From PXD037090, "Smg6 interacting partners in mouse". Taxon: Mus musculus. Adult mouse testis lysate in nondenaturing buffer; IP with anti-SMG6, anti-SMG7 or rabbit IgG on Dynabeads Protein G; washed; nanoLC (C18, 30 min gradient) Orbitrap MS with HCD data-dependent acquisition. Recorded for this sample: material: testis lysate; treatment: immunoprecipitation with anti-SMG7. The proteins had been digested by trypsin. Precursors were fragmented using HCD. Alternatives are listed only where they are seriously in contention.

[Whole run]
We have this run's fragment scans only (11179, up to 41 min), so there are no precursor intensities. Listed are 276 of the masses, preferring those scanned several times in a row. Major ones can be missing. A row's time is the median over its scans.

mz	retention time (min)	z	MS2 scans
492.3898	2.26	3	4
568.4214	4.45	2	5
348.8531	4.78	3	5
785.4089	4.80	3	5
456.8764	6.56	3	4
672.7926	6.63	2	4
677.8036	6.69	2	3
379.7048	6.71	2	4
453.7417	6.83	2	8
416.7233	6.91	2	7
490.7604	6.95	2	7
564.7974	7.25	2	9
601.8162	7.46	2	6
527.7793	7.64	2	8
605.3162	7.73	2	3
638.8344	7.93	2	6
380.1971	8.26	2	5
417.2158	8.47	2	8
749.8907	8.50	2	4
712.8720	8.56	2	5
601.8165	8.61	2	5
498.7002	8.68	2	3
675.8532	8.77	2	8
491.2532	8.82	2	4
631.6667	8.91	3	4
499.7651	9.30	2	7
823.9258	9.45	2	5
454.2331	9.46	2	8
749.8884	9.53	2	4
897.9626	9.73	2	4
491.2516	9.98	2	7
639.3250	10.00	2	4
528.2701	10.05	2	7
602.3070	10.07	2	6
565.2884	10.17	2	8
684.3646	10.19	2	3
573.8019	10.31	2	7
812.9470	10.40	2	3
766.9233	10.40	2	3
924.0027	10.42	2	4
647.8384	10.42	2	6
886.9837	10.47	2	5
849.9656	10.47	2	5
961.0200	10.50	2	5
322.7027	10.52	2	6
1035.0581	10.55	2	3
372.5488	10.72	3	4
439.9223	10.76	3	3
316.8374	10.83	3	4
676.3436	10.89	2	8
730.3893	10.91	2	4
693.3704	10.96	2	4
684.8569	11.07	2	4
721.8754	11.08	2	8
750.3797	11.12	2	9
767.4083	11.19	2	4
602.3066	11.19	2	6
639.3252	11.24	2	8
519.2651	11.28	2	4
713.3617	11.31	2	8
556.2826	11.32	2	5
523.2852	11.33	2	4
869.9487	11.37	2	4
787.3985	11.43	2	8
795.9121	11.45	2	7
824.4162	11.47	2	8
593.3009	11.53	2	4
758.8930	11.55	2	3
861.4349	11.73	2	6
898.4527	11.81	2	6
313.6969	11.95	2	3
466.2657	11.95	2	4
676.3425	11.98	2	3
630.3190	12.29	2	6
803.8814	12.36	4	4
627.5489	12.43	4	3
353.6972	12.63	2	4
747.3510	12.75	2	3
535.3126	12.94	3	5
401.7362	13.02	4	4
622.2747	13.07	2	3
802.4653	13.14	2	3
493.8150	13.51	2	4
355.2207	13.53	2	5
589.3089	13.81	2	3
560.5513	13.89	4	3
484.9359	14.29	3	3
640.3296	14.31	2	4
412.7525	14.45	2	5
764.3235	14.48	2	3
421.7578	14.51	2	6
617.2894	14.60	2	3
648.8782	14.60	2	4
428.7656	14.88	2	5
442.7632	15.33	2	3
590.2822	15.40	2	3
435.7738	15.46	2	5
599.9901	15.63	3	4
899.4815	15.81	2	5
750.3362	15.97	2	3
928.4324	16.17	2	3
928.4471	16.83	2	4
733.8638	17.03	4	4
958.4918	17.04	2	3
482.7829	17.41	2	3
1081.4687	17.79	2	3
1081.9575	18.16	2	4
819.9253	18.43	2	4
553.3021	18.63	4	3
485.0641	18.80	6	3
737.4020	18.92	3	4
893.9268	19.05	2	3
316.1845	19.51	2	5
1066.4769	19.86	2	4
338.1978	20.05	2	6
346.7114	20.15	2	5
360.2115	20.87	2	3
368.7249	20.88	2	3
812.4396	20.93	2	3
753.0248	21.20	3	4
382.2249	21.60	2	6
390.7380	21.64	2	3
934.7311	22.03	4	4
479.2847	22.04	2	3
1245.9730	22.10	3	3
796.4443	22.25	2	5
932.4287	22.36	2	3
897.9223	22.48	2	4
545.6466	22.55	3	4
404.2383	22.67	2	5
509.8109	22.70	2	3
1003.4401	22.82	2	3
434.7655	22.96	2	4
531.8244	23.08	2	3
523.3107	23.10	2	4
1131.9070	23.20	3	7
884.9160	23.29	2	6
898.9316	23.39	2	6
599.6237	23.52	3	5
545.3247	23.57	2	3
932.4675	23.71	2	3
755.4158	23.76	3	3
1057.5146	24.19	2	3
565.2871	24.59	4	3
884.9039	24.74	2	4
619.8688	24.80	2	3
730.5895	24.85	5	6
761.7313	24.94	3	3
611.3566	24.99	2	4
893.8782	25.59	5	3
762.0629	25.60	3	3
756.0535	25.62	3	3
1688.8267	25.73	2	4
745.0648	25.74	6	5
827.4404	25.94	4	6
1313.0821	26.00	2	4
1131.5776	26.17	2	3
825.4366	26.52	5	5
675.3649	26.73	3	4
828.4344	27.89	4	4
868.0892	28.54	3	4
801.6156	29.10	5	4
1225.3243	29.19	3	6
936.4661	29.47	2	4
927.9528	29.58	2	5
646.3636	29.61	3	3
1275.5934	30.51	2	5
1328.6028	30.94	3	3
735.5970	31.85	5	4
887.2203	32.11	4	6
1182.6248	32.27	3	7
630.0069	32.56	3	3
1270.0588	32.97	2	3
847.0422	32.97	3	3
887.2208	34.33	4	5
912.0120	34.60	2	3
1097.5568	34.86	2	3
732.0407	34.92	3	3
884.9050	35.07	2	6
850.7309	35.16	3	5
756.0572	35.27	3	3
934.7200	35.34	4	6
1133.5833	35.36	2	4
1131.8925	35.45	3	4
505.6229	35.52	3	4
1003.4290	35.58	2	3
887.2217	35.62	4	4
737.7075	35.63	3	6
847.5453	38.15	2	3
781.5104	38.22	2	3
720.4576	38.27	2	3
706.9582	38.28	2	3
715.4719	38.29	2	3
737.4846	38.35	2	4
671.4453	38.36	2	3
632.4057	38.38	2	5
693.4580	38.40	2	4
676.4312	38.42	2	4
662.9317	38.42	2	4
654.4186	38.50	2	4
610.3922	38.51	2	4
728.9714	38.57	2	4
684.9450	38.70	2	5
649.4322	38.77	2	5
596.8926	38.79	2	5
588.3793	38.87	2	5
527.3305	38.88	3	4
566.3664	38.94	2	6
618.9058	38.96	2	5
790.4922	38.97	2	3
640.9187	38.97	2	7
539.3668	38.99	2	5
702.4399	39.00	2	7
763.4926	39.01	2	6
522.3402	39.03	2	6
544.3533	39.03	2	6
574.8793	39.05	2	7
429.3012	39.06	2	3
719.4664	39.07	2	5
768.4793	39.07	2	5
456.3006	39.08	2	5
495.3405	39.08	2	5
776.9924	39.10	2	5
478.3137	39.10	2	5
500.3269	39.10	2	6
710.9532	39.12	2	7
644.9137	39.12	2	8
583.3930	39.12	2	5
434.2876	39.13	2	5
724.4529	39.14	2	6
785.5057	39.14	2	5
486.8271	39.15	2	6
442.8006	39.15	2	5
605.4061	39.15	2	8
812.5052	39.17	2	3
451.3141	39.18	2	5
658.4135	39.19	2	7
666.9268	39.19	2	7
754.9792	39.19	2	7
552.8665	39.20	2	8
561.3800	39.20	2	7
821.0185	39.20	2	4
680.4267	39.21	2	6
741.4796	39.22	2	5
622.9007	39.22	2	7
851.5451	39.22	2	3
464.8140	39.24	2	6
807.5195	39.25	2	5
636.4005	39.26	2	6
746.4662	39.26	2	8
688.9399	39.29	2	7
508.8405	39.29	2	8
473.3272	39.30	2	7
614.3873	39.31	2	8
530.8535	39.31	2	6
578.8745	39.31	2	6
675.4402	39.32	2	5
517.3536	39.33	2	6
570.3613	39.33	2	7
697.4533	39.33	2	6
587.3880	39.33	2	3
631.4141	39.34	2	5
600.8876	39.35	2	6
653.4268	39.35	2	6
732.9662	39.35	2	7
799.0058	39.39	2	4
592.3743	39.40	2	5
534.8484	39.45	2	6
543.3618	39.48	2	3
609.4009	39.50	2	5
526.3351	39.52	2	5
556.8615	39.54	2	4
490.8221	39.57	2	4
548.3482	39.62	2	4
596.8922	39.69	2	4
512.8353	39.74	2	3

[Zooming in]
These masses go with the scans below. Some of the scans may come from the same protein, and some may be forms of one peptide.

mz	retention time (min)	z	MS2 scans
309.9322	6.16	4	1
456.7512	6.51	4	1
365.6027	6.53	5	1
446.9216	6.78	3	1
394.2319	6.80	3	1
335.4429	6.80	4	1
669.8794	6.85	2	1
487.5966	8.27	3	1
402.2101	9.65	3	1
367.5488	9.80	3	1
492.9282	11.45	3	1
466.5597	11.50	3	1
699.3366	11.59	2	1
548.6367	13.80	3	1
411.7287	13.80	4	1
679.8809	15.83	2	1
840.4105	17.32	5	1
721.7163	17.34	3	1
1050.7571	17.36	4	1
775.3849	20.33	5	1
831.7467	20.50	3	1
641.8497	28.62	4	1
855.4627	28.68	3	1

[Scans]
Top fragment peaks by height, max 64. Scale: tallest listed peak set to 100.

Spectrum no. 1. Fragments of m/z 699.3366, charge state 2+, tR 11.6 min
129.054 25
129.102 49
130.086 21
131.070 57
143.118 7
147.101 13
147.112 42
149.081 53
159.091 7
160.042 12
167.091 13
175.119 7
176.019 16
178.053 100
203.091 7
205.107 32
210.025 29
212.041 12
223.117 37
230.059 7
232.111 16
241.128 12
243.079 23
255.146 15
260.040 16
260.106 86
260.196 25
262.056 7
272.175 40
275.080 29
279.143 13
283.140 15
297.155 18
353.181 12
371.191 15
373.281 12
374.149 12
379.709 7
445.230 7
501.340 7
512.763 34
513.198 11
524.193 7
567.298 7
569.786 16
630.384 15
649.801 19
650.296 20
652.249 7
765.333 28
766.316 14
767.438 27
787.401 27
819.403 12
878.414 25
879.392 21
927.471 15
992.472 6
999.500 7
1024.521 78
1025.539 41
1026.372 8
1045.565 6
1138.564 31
Ion assignments:
260.11,b2
1024.52,y8
129.10,y1-H2O
147.11,y1
512.76,y8++
1138.56,y9
765.33,int(PC[+57.0215]HEQL)
767.44,y6
260.20,y2
130.09,y1-NH3
649.80,y10++
569.79,y9++
232.11,a2
630.38,y5
927.47,y7
371.19,int(EQL)
373.28,y3
374.15,b3
353.18,int(EQL-H2O)
513.20,b8++
501.34,y4
524.19,int(PC[+57.0215]HE)
652.25,int(PC[+57.0215]HEQ)
Putative IDs:
* VC[+57.0215]NPC[+57.0215]HEQLIK (0.99)

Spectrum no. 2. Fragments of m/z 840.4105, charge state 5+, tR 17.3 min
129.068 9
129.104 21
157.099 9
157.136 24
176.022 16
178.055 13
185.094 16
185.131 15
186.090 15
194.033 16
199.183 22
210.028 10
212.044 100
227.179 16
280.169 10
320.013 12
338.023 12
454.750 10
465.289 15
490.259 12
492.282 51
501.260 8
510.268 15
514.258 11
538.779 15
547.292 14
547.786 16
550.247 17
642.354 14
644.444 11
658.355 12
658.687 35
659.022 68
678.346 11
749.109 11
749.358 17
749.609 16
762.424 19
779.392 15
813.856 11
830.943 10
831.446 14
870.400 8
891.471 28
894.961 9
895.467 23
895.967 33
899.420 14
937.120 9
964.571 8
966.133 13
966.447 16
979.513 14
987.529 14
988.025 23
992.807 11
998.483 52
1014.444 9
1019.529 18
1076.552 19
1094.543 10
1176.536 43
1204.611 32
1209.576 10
Ion assignments:
998.48,y25+++
1176.54,y19++
1204.61,b11
891.47,b8
199.18,a2
762.42,b7
1076.55,b10
1019.53,b9
550.25,y4
227.18,b2
465.29,b4
779.39,y6
538.78,b10++
510.27,b9++
642.35,int(PSLSEK)
979.51,y8
899.42,y22+++
966.13,y24+++
490.26,y8++
813.86,y13++
514.26,int(PSLSE)
678.35,y5
1094.54,y9
1209.58,y10
937.12,y23+++
1014.44,y16++
870.40,y14++
501.26,b9-H2O++
Putative IDs:
* LLTHPAEEQGQPSLSEKPQVC[+57.0215]QLC[+57.0215]QEDDSLTKNTC[+57.0215]R isolated at M+1 (0.90)

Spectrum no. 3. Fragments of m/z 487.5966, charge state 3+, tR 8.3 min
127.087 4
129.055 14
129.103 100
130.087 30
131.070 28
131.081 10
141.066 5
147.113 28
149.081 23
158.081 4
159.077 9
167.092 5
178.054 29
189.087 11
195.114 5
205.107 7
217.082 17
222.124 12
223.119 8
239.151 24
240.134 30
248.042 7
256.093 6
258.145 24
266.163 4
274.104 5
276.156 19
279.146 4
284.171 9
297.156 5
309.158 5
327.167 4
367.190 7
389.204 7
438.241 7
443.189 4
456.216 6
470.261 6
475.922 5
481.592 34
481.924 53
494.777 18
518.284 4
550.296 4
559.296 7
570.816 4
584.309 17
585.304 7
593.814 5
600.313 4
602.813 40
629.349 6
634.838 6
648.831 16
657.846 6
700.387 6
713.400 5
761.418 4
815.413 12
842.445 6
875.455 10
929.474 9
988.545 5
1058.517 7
Ion assignments:
129.10,y1-H2O
481.92,precursor-NH3+++
602.81,y10++
481.59,precursor-H2O+++
240.13,b2-NH3
130.09,y1-NH3
147.11,y1
258.15,y2-H2O
239.15,b2-H2O
276.16,y2
494.78,y8++
217.08,int(SE)
584.31,b10-H2O++
648.83,b11-H2O++
189.09,int(SE-CO)
875.46,y7
559.30,y9++
988.55,y8
593.81,y10-H2O++
761.42,y6
327.17,b3-NH3
518.28,y4
550.30,y9-H2O++
Putative IDs:
* QKSELNSRLEEK (0.99)

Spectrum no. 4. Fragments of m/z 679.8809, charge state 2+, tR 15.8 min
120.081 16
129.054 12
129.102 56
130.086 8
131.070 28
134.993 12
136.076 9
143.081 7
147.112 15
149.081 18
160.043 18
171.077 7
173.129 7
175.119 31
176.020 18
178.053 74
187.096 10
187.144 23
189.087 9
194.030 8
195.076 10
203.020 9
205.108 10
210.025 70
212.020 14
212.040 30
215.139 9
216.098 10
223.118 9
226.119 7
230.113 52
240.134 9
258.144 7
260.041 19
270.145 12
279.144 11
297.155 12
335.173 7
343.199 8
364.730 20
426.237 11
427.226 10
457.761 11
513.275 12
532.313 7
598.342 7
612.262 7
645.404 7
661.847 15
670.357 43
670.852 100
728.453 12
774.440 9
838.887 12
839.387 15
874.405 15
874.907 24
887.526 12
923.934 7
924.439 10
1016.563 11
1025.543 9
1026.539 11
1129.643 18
Ion assignments:
129.10,y1-H2O
230.11,b2
1129.64,y9
147.11,y1
887.53,y7
1016.56,y8
774.44,y6
343.20,b3
130.09,y1-NH3
532.31,y4
258.14,y2-H2O
645.40,y5
Putative IDs:
* TQLELELKQEK (0.90)

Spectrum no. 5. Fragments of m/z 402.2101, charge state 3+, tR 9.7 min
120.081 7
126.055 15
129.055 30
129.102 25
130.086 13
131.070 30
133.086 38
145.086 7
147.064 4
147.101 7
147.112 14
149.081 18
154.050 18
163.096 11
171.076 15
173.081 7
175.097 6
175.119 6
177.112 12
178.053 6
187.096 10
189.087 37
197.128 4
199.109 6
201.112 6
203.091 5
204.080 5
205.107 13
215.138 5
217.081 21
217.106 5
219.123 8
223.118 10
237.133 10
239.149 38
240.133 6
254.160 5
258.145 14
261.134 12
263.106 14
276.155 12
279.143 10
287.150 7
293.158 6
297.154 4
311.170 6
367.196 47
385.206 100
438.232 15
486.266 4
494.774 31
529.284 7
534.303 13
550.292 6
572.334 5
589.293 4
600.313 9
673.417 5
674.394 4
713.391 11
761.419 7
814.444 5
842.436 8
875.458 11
Relative to scan 3, this peptide measures about 256.16 Da lighter. Shared peaks include scan 3's y1, y2, y6, y7 and y8++.
Ion assignments:
189.09,a2
494.77,y8++
129.10,y1-H2O
217.08,b2
438.23,y7++
147.11,y1
258.15,y2-H2O
130.09,y1-NH3
276.16,y2
875.46,y7
761.42,y6
550.29,y9-H2O++
486.27,y8-NH3++
Putative IDs:
* SELNSRLEEK (0.99)

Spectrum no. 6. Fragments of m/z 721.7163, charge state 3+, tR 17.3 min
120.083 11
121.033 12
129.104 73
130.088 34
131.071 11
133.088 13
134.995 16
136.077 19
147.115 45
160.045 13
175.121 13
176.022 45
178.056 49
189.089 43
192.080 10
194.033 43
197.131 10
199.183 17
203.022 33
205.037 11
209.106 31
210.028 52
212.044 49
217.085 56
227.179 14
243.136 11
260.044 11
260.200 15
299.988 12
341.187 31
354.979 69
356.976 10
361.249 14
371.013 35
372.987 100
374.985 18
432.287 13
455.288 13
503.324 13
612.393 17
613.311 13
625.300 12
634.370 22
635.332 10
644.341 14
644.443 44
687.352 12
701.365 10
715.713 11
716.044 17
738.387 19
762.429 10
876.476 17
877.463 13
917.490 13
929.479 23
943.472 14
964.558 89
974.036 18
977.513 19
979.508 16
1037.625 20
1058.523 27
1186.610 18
Against scan 5, this peptide measures about 958.52 Da heavier. Shared peaks include scan 5's b2 and y1. Moved by the same mass, divided by the ion's charge: that scan's y7++ to 917.49 (y16++ here), y8++ to 974.04 (y17++ here).
Ion assignments:
129.10,y1-H2O
217.09,b2
147.12,y1
189.09,a2
130.09,y1-NH3
1058.52,b9
929.48,b8
634.37,y6
977.51,y9
974.04,y17++
1186.61,b10
716.04,precursor-NH3+++
876.48,y8
260.20,y2
361.25,y3
943.47,b17-H2O++
644.34,b11++
917.49,y16++
432.29,y4
503.32,y5
687.35,b6
715.71,precursor-H2O+++
762.43,y7
701.37,b12++
635.33,b11-H2O++
Putative IDs:
* SELNSRLEEKTNQMAATIK (0.90)

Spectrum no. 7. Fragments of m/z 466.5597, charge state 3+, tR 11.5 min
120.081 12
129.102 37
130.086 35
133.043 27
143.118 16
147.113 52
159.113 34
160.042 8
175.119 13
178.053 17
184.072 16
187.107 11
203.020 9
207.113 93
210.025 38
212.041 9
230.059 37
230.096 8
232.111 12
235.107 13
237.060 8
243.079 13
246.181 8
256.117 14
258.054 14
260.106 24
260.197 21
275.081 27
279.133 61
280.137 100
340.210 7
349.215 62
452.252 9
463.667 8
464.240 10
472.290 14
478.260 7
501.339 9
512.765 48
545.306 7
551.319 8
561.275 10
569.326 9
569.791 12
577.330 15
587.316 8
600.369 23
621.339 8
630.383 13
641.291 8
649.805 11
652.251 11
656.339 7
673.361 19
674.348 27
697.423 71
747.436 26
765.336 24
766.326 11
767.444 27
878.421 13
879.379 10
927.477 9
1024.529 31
Same neutral mass as scan 1, in a different charge state and at about the same time. Shared peaks include scan 1's y4, y5, y6, y7, y8, y8++, y9++ and y10++.
Ion assignments:
147.11,y1
512.77,y8++
129.10,y1-H2O
130.09,y1-NH3
1024.53,y8
133.04,Imm-C(cam)
767.44,y6
765.34,int(PC[+57.0215]HEQL)
260.11,b2
260.20,y2
630.38,y5
232.11,a2
569.79,y9++
652.25,int(PC[+57.0215]HEQ)
649.81,y10++
464.24,y7++
561.28,y9-NH3++
927.48,y7
501.34,y4
641.29,y10-NH3++
Putative IDs:
* VC[+57.0215]NPC[+57.0215]HEQLIK (0.99)

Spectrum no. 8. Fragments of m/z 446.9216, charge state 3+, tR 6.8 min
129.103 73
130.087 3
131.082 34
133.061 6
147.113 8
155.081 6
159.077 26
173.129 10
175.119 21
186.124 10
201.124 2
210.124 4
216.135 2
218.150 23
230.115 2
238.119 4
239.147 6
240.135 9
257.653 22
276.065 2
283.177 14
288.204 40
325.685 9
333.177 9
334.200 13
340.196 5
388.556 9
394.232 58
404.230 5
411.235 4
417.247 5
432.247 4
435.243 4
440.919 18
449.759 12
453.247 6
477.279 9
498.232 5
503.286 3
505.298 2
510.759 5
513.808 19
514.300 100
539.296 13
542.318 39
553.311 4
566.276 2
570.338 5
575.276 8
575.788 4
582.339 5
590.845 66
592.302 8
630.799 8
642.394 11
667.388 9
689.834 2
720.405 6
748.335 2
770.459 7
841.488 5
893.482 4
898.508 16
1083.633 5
Ion assignments:
514.30,y4
590.85,y11++
394.23,y11+++
288.20,y2
542.32,y10++
131.08,a2
159.08,b2
257.65,y4++
175.12,y1
513.81,y9++
440.92,precursor-H2O+++
898.51,y8
283.18,int(PGK)
539.30,int(PGKGAQ)
449.76,y8++
642.39,y5
186.12,int(GK)
770.46,y6
155.08,int(PG)
453.25,b10-NH3++
340.20,int(PGKG)
841.49,y7
417.25,y3
404.23,b9-H2O++
1083.63,y10
411.24,int(PGKGA)
238.12,b3-H2O
505.30,y9-NH3++
Putative IDs:
* GTPGKGAQKPELR (0.99)

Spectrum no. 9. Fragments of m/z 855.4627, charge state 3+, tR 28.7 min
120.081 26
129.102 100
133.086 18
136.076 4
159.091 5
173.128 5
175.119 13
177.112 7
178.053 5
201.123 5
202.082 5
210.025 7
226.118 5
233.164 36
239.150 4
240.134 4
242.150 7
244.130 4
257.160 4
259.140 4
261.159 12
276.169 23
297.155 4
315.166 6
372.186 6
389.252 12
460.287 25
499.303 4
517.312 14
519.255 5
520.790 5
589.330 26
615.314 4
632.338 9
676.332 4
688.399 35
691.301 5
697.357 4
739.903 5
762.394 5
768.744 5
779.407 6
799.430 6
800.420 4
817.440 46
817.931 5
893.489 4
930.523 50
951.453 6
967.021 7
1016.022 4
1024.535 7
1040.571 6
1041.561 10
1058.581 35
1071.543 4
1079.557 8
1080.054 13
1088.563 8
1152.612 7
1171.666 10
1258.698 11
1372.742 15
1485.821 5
Ion assignments:
930.52,y8
817.44,y7
233.16,a2
1058.58,y9
688.40,y6
120.08,Imm-F
589.33,y5
460.29,y4
276.17,y2
1372.74,y12
517.31,b4
1080.05,b19-NH3++
175.12,y1
389.25,b3
261.16,b2
1258.70,y11
1041.56,y9-NH3
1171.67,y10
632.34,b5
1088.56,b19++
1079.56,b9
1152.61,y20++
1024.54,y18++
242.15,int(LQ)
967.02,y17++
315.17,int(INS)
1040.57,y9-H2O
372.19,int(KQD)
951.45,b8
779.41,b6
799.43,y7-H2O
768.74,y20+++
201.12,int(SL)
173.13,int(SL-CO)
520.79,y9-H2O++
202.08,int(NS)
817.93,b14++
1485.82,y13
519.26,int(FKQD)
259.14,y2-NH3
244.13,int(DK)
499.30,b4-H2O
893.49,y16++
615.31,b5-NH3
297.16,int(INS-H2O)
257.16,int(KQ)
697.36,b12++
1016.02,y18-NH3++
800.42,y7-NH3
Putative IDs:
* LFKQDFGDKINSLQLEVEALTR (0.99)

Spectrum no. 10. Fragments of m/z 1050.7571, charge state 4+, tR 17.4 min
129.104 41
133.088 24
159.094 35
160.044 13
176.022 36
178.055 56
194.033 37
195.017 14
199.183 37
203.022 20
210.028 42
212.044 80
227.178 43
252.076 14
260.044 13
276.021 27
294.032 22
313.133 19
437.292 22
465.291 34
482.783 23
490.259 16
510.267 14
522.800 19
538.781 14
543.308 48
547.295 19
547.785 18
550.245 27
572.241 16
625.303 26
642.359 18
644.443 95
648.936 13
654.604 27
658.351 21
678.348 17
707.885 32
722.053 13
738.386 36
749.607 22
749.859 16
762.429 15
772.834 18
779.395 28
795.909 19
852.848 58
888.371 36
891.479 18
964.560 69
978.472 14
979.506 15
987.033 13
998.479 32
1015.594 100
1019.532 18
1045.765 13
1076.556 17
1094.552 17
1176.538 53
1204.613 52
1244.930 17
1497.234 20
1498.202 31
Ion assignments:
1176.54,y19++
1204.61,b11
227.18,b2
199.18,a2
465.29,b4
998.48,y25+++
779.40,y6
550.25,y4
437.29,a4
1497.23,y25++
891.48,b8
1019.53,b9
642.36,int(PSLSEK)
1244.93,y32+++
678.35,y5
1076.56,b10
1094.55,y9
490.26,y8++
979.51,y8
762.43,b7
510.27,b9++
538.78,b10++
1045.77,precursor-NH3++++
Putative IDs:
* LLTHPAEEQGQPSLSEKPQVC[+57.0215]QLC[+57.0215]QEDDSLTKNTC[+57.0215]R isolated at M+3 (0.90)

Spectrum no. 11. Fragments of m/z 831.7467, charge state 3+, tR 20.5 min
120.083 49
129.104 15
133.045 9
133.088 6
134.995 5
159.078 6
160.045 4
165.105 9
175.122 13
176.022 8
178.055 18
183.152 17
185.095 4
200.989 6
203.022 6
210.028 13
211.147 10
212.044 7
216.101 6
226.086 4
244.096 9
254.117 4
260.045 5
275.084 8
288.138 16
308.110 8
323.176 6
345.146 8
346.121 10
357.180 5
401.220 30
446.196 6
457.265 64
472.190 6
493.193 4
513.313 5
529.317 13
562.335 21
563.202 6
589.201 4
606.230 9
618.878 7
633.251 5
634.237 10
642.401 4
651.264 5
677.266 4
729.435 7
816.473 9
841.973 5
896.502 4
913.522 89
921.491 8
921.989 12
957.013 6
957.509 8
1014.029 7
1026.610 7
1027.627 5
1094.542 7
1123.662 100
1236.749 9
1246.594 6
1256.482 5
Ion assignments:
1123.66,y10
913.52,y8
457.27,y8++
120.08,Imm-F
401.22,y3
562.34,y10++
183.15,int(LP-CO)
288.14,b3-H2O
175.12,y1
529.32,y4
921.99,y16++ isotope
346.12,int(C[+57.0215]NA)
634.24,b6-NH3
211.15,int(LP)
133.05,Imm-C(cam)
244.10,int(NE)
1236.75,y11
816.47,y7
921.49,y16++
275.08,int(C[+57.0215]N)
308.11,int(FC[+57.0215])
345.15,int(TNE)
957.51,y17++ isotope
1026.61,y9
618.88,y11++
729.44,y6
1014.03,y18++
563.20,b5-NH3
216.10,int(TN)
957.01,y17++
446.20,int(TTNE)
159.08,b2
651.26,b6
1256.48,b11
513.31,int(PSSIK)
633.25,b6-H2O
357.18,int(NEL)
642.40,y5
226.09,int(NE-H2O)
493.19,int(FC[+57.0215]NA)
185.10,int(PS)
896.50,y8-NH3
Putative IDs:
* GTFC[+57.0215]NAC[+57.0215]TTNELPLPSSIKPER isolated at M+1 (0.90)

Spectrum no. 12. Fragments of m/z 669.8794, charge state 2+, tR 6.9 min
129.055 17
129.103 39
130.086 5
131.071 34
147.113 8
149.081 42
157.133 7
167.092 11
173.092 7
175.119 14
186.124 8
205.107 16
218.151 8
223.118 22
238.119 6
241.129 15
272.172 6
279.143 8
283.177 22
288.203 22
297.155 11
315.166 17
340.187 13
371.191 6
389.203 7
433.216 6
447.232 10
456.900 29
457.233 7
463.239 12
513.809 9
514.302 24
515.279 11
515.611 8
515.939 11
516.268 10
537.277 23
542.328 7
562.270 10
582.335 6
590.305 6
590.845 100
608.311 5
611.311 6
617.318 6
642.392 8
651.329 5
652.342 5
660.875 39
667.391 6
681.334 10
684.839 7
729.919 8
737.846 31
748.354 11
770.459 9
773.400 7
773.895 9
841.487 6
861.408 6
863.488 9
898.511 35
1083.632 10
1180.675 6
The same neutral mass as scan 8, at another charge and at about the same time. The peaks in common include scan 8's y5, y6, y7, y8, y9++, y10, y10++ and y11++.
Ion assignments:
590.85,y11++
660.88,precursor-H2O++
898.51,y8
514.30,y4
288.20,y2
283.18,int(PGK)
241.13,b6-NH3++
175.12,y1
340.19,int(PEL)
1083.63,y10
513.81,y9++
770.46,y6
642.39,y5
542.33,y10++
1180.68,y11
841.49,y7
238.12,b3-H2O
582.34,y11-NH3++
Putative IDs:
* GTPGKGAQKPELR (0.99)

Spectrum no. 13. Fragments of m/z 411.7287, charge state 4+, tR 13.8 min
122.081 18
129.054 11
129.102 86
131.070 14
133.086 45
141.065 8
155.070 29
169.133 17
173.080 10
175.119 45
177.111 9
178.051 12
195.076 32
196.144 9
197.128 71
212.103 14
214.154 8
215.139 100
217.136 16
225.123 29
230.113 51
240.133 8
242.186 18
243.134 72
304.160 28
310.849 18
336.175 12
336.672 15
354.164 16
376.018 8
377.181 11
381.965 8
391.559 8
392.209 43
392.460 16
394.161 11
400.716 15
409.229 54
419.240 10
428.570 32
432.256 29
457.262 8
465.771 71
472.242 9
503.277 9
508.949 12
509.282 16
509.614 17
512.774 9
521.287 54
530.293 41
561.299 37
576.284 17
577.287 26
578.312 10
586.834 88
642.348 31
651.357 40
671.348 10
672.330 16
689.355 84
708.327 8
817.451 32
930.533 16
Relative to scan 4, the neutral mass is about 285.14 Da heavier. Shared peaks include that scan's b2. Moved by the same mass: that scan's y1 to 432.26 (y3 here), y4 to 817.45 (y6 here), y5 to 930.53 (y7 here).
Ion assignments:
215.14,int(LE-CO)
586.83,y9++
689.36,y5
243.13,int(LE)
465.77,y7++
521.29,y8-H2O++
409.23,y6++
230.11,b2
175.12,y1
530.29,y8++
651.36,y10++
561.30,y4
817.45,y6
642.35,y10-H2O++
225.12,int(LE-H2O)
432.26,y3
304.16,y2
310.85,y7+++
242.19,int(LK)
930.53,y7
672.33,y5-NH3
400.72,y6-NH3++
336.67,y5-NH3++
212.10,b2-H2O
336.18,y5-H2O++
671.35,y5-H2O
472.24,b4
391.56,y9+++
457.26,y7-NH3++
Putative IDs:
* TQLELELKQEKER (0.99)

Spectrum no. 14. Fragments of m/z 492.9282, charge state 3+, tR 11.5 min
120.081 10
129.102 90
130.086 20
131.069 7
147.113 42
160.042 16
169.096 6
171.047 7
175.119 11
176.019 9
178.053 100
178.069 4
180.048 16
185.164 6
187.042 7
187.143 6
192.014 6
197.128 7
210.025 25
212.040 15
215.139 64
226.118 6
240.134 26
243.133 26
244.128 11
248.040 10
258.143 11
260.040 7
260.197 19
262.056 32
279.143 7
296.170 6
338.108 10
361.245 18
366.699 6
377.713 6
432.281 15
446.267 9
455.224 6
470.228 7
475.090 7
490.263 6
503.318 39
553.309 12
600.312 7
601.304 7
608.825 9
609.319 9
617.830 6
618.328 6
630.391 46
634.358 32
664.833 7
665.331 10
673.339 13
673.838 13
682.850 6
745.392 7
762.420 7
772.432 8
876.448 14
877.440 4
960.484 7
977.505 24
Relative to scan 6, this peptide measures about 686.36 Da lighter. The peaks in common include scan 6's y1, y2, y3, y4, y5, y6, y7 and y9.
Ion assignments:
129.10,y1-H2O
215.14,a2
147.11,y1
503.32,y5
634.36,y6
243.13,b2
977.51,y9
130.09,y1-NH3
260.20,y2
361.25,y3
432.28,y4
876.45,y8
673.34,y12-H2O++
673.84,y12-NH3++
553.31,y10++
244.13,int(AAT)
609.32,y11-NH3++
608.83,y11-H2O++
762.42,y7
745.39,y7-NH3
960.48,y9-NH3
226.12,int(AAT-H2O)
618.33,y11++ isotope
617.83,y11++
Putative IDs:
* LEEKTNQMAATIK (0.99)

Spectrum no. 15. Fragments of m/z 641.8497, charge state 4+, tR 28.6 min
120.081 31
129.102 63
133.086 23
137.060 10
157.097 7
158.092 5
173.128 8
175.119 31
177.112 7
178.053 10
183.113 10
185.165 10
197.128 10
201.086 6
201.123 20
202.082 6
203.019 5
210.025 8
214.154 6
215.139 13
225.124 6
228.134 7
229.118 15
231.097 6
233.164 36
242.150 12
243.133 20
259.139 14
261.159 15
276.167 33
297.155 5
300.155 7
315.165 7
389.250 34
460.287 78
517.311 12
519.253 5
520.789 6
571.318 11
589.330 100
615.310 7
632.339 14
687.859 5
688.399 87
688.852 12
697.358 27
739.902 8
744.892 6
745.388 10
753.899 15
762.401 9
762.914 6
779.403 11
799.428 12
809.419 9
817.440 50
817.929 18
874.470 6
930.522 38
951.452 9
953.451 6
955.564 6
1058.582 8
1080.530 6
The same neutral mass as scan 9, in a different charge state and at about the same time. Recurring here: scan 9's y1, y2, y4, y5, y6, y7, y8 and y9.
Ion assignments:
589.33,y5
688.40,y6
460.29,y4
817.44,y7
930.52,y8
233.16,a2
389.25,b3
276.17,y2
175.12,y1
120.08,Imm-F
697.36,b12++
201.12,int(SL)
243.13,int(LE)
817.93,b14++
753.90,b13++
261.16,b2
229.12,int(EV)
259.14,y2-NH3
632.34,b5
215.14,int(LT)
799.43,y7-H2O
242.15,int(LQ)
517.31,b4
571.32,y5-H2O
779.40,b6
183.11,int(SL-H2O)
745.39,b13-NH3++
197.13,int(LT-H2O)
809.42,b14-NH3++
951.45,b8
1058.58,y9
173.13,int(SL-CO)
315.17,int(INS)
300.16,int(VEA)
615.31,b5-NH3
228.13,int(IN)
744.89,b13-H2O++
225.12,int(LE-H2O)
202.08,int(NS)
214.15,int(LQ-CO)
201.09,int(EA)
520.79,y9-H2O++
874.47,b15++
297.16,int(INS-H2O)
158.09,y1-NH3
519.25,int(FKQD)
Putative IDs:
* LFKQDFGDKINSLQLEVEALTR (0.99)

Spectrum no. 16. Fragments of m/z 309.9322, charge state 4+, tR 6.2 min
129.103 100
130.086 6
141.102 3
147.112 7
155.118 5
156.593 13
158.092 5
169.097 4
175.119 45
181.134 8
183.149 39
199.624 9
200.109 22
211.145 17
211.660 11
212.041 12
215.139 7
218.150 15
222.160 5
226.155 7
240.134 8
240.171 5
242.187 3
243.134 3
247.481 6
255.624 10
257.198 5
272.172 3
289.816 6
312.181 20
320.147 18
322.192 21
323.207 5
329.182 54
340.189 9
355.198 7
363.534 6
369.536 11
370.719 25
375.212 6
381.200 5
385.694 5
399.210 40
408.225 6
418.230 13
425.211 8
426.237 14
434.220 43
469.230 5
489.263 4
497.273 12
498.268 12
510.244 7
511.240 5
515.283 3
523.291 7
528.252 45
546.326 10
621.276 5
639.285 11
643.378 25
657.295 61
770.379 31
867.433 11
Ion assignments:
657.30,y5
528.25,y4
175.12,y1
434.22,y7++
399.21,y3
183.15,int(PL-CO)
770.38,y6
200.11,y3++
312.18,y2
320.15,y5-H2O++
211.15,int(PL)
156.59,y2++
498.27,y8++
867.43,y7
639.29,y5-H2O
255.62,y4-H2O++
340.19,int(PLE)
425.21,y7-H2O++
510.24,y4-H2O
226.16,int(KP)
523.29,b9-NH3++
215.14,int(LE-CO)
375.21,y9+++
289.82,y7+++
257.20,int(KK)
381.20,y3-H2O
385.69,y6++
158.09,y1-NH3
469.23,int(PLEE)
489.26,y8-H2O++
242.19,b2
243.13,int(LE)
Putative IDs:
* LKKPLEESHR (0.99)

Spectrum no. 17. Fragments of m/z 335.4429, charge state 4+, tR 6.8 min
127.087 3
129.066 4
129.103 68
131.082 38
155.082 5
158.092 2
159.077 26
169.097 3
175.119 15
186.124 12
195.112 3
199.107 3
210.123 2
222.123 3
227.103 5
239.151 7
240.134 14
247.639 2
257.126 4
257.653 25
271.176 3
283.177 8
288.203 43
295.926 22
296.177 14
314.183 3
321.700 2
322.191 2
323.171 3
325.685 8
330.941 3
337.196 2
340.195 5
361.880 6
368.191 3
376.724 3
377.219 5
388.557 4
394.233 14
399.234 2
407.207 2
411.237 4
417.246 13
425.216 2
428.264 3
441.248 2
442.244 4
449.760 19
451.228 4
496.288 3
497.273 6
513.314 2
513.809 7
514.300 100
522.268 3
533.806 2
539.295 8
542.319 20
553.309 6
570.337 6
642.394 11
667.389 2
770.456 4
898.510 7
Same neutral mass as scan 8, in a different charge state and at about the same time. Recurring here: that scan's y4++, y5, y6, y8, y8++, y9++, y10++ and y11+++.
Ion assignments:
514.30,y4
288.20,y2
131.08,a2
159.08,b2
257.65,y4++
295.93,y11++++
542.32,y10++
449.76,y8++
175.12,y1
296.18,y11++++ isotope
394.23,y11+++
417.25,y3
186.12,int(GK)
642.39,y5
539.30,int(PGKGAQ)
283.18,int(PGK)
513.81,y9++
898.51,y8
361.88,y10+++
497.27,y4-NH3
227.10,int(PE)
377.22,y6-NH3++
155.08,int(PG)
257.13,int(GAQ)
411.24,int(PGKGA)
770.46,y6
129.07,int(GA)
271.18,y2-NH3
330.94,precursor-H2O++++
376.72,y6-H2O++
127.09,int(PG-CO)
496.29,y4-H2O
199.11,int(TP)
314.18,int(GKGA)
321.70,y5++
399.23,y3-H2O
158.09,y1-NH3
533.81,y10-NH3++
441.25,b5
Putative IDs:
* GTPGKGAQKPELR (0.99)

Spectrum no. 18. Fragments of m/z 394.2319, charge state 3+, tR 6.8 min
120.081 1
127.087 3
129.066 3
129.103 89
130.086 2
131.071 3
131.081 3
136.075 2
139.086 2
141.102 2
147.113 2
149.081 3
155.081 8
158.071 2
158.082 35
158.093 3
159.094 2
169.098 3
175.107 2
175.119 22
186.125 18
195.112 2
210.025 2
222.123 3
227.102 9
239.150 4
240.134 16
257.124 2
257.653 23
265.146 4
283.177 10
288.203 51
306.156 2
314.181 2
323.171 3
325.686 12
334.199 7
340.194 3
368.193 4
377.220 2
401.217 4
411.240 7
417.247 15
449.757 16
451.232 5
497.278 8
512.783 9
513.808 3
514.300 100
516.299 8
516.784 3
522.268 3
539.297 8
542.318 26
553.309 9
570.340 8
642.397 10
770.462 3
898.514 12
Relative to scan 17, the neutral mass is about 158.07 Da lighter. Shared peaks include that scan's y4, y4++, y5, y6, y8, y8++, y9++ and y10++. Shifted by that mass: scan 17's b5 to 283.18 (b3 here).
Ion assignments:
514.30,y4
288.20,y2
542.32,y10++
257.65,y4++
175.12,y1
186.13,int(GK)
449.76,y8++
417.25,y3
898.51,y8
325.69,b7-NH3++
642.40,y5
283.18,b3
227.10,int(PE)
539.30,b6
155.08,b2
497.28,y4-NH3
334.20,b7++
411.24,b5
770.46,y6
127.09,a2
323.17,b4-NH3
513.81,y9++
158.09,y1-NH3
129.07,int(GA)
522.27,b6-NH3
340.19,b4
257.12,int(GAQ)
377.22,y6-NH3++
314.18,int(GKGA)
Putative IDs:
* PGKGAQKPELR (0.99)

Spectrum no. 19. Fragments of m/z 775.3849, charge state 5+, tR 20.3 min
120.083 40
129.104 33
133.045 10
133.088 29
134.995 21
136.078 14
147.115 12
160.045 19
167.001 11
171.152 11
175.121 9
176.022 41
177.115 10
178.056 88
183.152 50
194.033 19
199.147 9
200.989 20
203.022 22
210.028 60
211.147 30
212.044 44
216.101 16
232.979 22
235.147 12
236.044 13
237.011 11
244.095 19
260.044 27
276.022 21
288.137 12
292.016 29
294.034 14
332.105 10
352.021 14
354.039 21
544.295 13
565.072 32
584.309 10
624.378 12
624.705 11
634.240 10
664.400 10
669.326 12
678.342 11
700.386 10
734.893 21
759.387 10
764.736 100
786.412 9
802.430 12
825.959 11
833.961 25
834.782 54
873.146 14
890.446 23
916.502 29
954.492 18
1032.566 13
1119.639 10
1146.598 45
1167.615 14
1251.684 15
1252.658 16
Ion assignments:
764.74,y19+++
834.78,y21+++
1146.60,y19++
120.08,Imm-F
129.10,y1-H2O
890.45,y14++
954.49,y15++
288.14,b3-H2O
802.43,y20+++
147.12,y1
133.05,Imm-C(cam)
634.24,b6-NH3
Putative IDs:
* GTFC[+57.0215]NAC[+57.0215]TTNELPLPSSIKPERVC[+57.0215]NPC[+57.0215]HEQLIK isolated at M+2 (0.45)
* GTFC[+57.0215]NAC[+57.0215]TTN[+0.9840]ELPLPSSIKPERVC[+57.0215]NPC[+57.0215]HEQLIK isolated at M+1 (0.05)
* GTFC[+57.0215]N[+0.9840]AC[+57.0215]TTNELPLPSSIKPERVC[+57.0215]NPC[+57.0215]HEQLIK isolated at M+1 (0.05)
The 1 Da shift has two readings: isotope or deamidation.

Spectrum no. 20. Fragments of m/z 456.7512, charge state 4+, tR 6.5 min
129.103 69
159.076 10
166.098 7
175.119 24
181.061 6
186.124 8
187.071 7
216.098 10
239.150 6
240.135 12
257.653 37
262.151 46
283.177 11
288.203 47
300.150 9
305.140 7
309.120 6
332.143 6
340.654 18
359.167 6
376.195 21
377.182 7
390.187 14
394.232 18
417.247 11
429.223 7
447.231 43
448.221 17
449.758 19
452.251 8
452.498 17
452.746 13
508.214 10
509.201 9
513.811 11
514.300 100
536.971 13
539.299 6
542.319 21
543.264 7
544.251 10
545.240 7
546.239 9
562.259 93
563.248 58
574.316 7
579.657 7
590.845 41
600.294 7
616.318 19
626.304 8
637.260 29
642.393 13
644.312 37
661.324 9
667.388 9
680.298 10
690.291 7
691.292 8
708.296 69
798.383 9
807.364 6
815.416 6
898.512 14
Compared with scan 12, this peptide measures about 485.23 Da heavier. The peaks in common include that scan's y1, y2, y4, y5, y8, y9++, y10++ and y11++.
Ion assignments:
514.30,y4
288.20,y2
590.85,y11++
257.65,y4++
644.31,b6
175.12,y1
542.32,y10++
616.32,a6
449.76,y8++
394.23,y11+++
452.50,precursor-NH3++++
898.51,y8
452.75,precursor-NH3++++ isotope
536.97,y15+++
642.39,y5
417.25,y3
283.18,int(PGK)
513.81,y9++
216.10,b2
798.38,b8
452.25,precursor-H2O++++
626.30,b6-H2O
429.22,int(NRGT)
543.26,b5
579.66,y16+++
539.30,int(PGKGAQ)
Putative IDs:
* SQNRGTPGKGAQKPELR (0.99)

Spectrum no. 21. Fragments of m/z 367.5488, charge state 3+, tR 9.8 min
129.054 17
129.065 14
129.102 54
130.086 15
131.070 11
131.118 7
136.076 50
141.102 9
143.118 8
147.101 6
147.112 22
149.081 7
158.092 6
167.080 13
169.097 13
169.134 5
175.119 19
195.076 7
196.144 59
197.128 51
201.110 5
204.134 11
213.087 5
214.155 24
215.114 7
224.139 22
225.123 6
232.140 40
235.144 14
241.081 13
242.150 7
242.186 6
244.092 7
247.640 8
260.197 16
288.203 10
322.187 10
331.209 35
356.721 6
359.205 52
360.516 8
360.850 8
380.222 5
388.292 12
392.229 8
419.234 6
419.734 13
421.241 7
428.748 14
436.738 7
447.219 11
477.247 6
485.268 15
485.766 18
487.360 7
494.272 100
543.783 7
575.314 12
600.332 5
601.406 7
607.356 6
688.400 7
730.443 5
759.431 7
Ion assignments:
494.27,y8++
129.10,y1-H2O
214.16,a2
224.14,b2-H2O
147.11,y1
485.77,y8-NH3++
260.20,y2
485.27,y8-H2O++
130.09,y1-NH3
388.29,y3
242.15,b2
421.24,y7-H2O++
601.41,y5
487.36,y4
225.12,b2-NH3
242.19,y2-H2O
356.72,y6-H2O++
730.44,y6
Putative IDs:
* IQEENVKLK (0.99)

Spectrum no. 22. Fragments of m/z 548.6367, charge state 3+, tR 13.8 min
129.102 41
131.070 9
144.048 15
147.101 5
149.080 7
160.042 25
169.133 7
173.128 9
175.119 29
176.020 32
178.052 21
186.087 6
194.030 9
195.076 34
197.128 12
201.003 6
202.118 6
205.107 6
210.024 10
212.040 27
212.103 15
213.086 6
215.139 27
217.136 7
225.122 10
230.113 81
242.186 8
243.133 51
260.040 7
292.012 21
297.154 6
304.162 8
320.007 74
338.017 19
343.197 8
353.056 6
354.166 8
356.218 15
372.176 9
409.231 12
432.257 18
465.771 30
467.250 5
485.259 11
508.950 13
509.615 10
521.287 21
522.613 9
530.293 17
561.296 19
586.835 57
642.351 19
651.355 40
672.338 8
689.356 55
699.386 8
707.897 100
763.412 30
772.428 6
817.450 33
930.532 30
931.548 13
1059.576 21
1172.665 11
The same neutral mass as scan 13, in a different charge state and at about the same time. The peaks in common include that scan's y5, y6, y6++, y7, y7++, y8++, y9++ and y10++.
Ion assignments:
707.90,y11++
230.11,b2
586.84,y9++
689.36,y5
243.13,int(LE)
651.36,y10++
817.45,y6
763.41,y12-NH3++
465.77,y7++
930.53,y7
175.12,y1
215.14,int(LE-CO)
521.29,y8-H2O++
1059.58,y8
642.35,y10-H2O++
561.30,y4
432.26,y3
530.29,y8++
212.10,b2-H2O
356.22,int(LEL)
409.23,y6++
485.26,int(LELE)
1172.67,y9
225.12,int(LE-H2O)
372.18,int(ELE)
343.20,b3
354.17,int(ELE-H2O)
699.39,y11-NH3++
304.16,y2
242.19,int(LK)
202.12,a2
213.09,b2-NH3
Putative IDs:
* TQLELELKQEKER (0.99)

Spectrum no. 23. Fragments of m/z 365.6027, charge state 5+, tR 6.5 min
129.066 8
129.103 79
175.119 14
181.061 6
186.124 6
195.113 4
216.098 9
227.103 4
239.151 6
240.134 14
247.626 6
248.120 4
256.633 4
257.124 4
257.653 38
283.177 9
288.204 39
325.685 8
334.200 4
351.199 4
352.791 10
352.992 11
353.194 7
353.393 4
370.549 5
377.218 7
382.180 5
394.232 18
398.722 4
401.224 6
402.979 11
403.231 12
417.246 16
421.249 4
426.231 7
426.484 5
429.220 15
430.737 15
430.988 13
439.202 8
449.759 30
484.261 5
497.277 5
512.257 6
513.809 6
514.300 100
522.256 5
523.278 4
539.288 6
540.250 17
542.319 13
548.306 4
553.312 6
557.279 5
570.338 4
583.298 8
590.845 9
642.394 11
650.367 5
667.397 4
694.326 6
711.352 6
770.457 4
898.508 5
Same neutral mass as scan 20, in a different charge state and at about the same time. Shared peaks include scan 20's y4++, y5, y8, y8++, y9++, y10++, y11++ and y11+++.
Ion assignments:
514.30,y4
288.20,y2
257.65,y4++
449.76,y8++
394.23,y11+++
417.25,y3
429.22,int(NRGT)
175.12,y1
542.32,y10++
642.39,y5
590.85,y11++
283.18,int(PGK)
216.10,b2
129.07,int(GA)
377.22,y6-NH3++
513.81,y9++
186.12,int(GK)
898.51,y8
497.28,y4-NH3
227.10,int(PE)
770.46,y6
421.25,y7++
257.12,int(GAQ)
Putative IDs:
* SQNRGTPGKGAQKPELR (0.99)

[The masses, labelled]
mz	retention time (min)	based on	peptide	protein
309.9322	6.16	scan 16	LKKPLEESHR	Rufy3 (or a close relative)
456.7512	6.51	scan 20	SQNRGTPGKGAQKPELR	Rufy3 (or a close relative)
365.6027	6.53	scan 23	SQNRGTPGKGAQKPELR	Rufy3 (or a close relative)
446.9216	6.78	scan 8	GTPGKGAQKPELR	Rufy3 (or a close relative)
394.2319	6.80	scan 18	PGKGAQKPELR	Rufy3 (or a close relative)
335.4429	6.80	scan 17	GTPGKGAQKPELR	Rufy3 (or a close relative)
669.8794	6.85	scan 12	GTPGKGAQKPELR	Rufy3 (or a close relative)
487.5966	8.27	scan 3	QKSELNSRLEEK	Rufy3 (or a close relative)
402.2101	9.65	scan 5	SELNSRLEEK	Rufy3 (or a close relative)
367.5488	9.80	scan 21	IQEENVKLK	Rufy3 (or a close relative)
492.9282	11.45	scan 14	LEEKTNQMAATIK	Rufy3 (or a close relative)
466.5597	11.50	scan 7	VC[+57.0215]NPC[+57.0215]HEQLIK	Rufy3 (or a close relative)
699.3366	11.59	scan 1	VC[+57.0215]NPC[+57.0215]HEQLIK	Rufy3 (or a close relative)
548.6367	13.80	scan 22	TQLELELKQEKER	Rufy3 (or a close relative)
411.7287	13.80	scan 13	TQLELELKQEKER	Rufy3 (or a close relative)
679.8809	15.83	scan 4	TQLELELKQEK	Rufy3 (or a close relative)
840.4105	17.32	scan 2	LLTHPAEEQGQPSLSEKPQVC[+57.0215]QLC[+57.0215]QEDDSLTKNTC[+57.0215]R isolated at M+1	Rufy3 (or a close relative)
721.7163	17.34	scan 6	SELNSRLEEKTNQMAATIK	Rufy3 (or a close relative)
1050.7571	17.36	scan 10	LLTHPAEEQGQPSLSEKPQVC[+57.0215]QLC[+57.0215]QEDDSLTKNTC[+57.0215]R isolated at M+3	Rufy3 (or a close relative)
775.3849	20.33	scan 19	GTFC[+57.0215]NAC[+57.0215]TTNELPLPSSIKPERVC[+57.0215]NPC[+57.0215]HEQLIK isolated at M+2 (only a guess)	Rufy3 (or a close relative), if the peptide is right
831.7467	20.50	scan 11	GTFC[+57.0215]NAC[+57.0215]TTNELPLPSSIKPER isolated at M+1	Rufy3 (or a close relative)
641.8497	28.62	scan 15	LFKQDFGDKINSLQLEVEALTR	Rufy3 (or a close relative)
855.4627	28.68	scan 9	LFKQDFGDKINSLQLEVEALTR	Rufy3 (or a close relative)

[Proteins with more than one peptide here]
- Scans 1, 2, 3, 4, 5, 6, 7, 8, 9, 10, 11, 12, 13, 14, 15, 16, 17, 18, 20, 21, 22 and 23: 15 peptides of Isoform 2 of Protein RUFY3 (Rufy3, Q9D394-2). These scans cover residues 471-491, 513-534, 537-549, 551-567, 574-626 and 630-662 of its 665 residues. Each could also come from a close relative. Scan 19 may belong here too.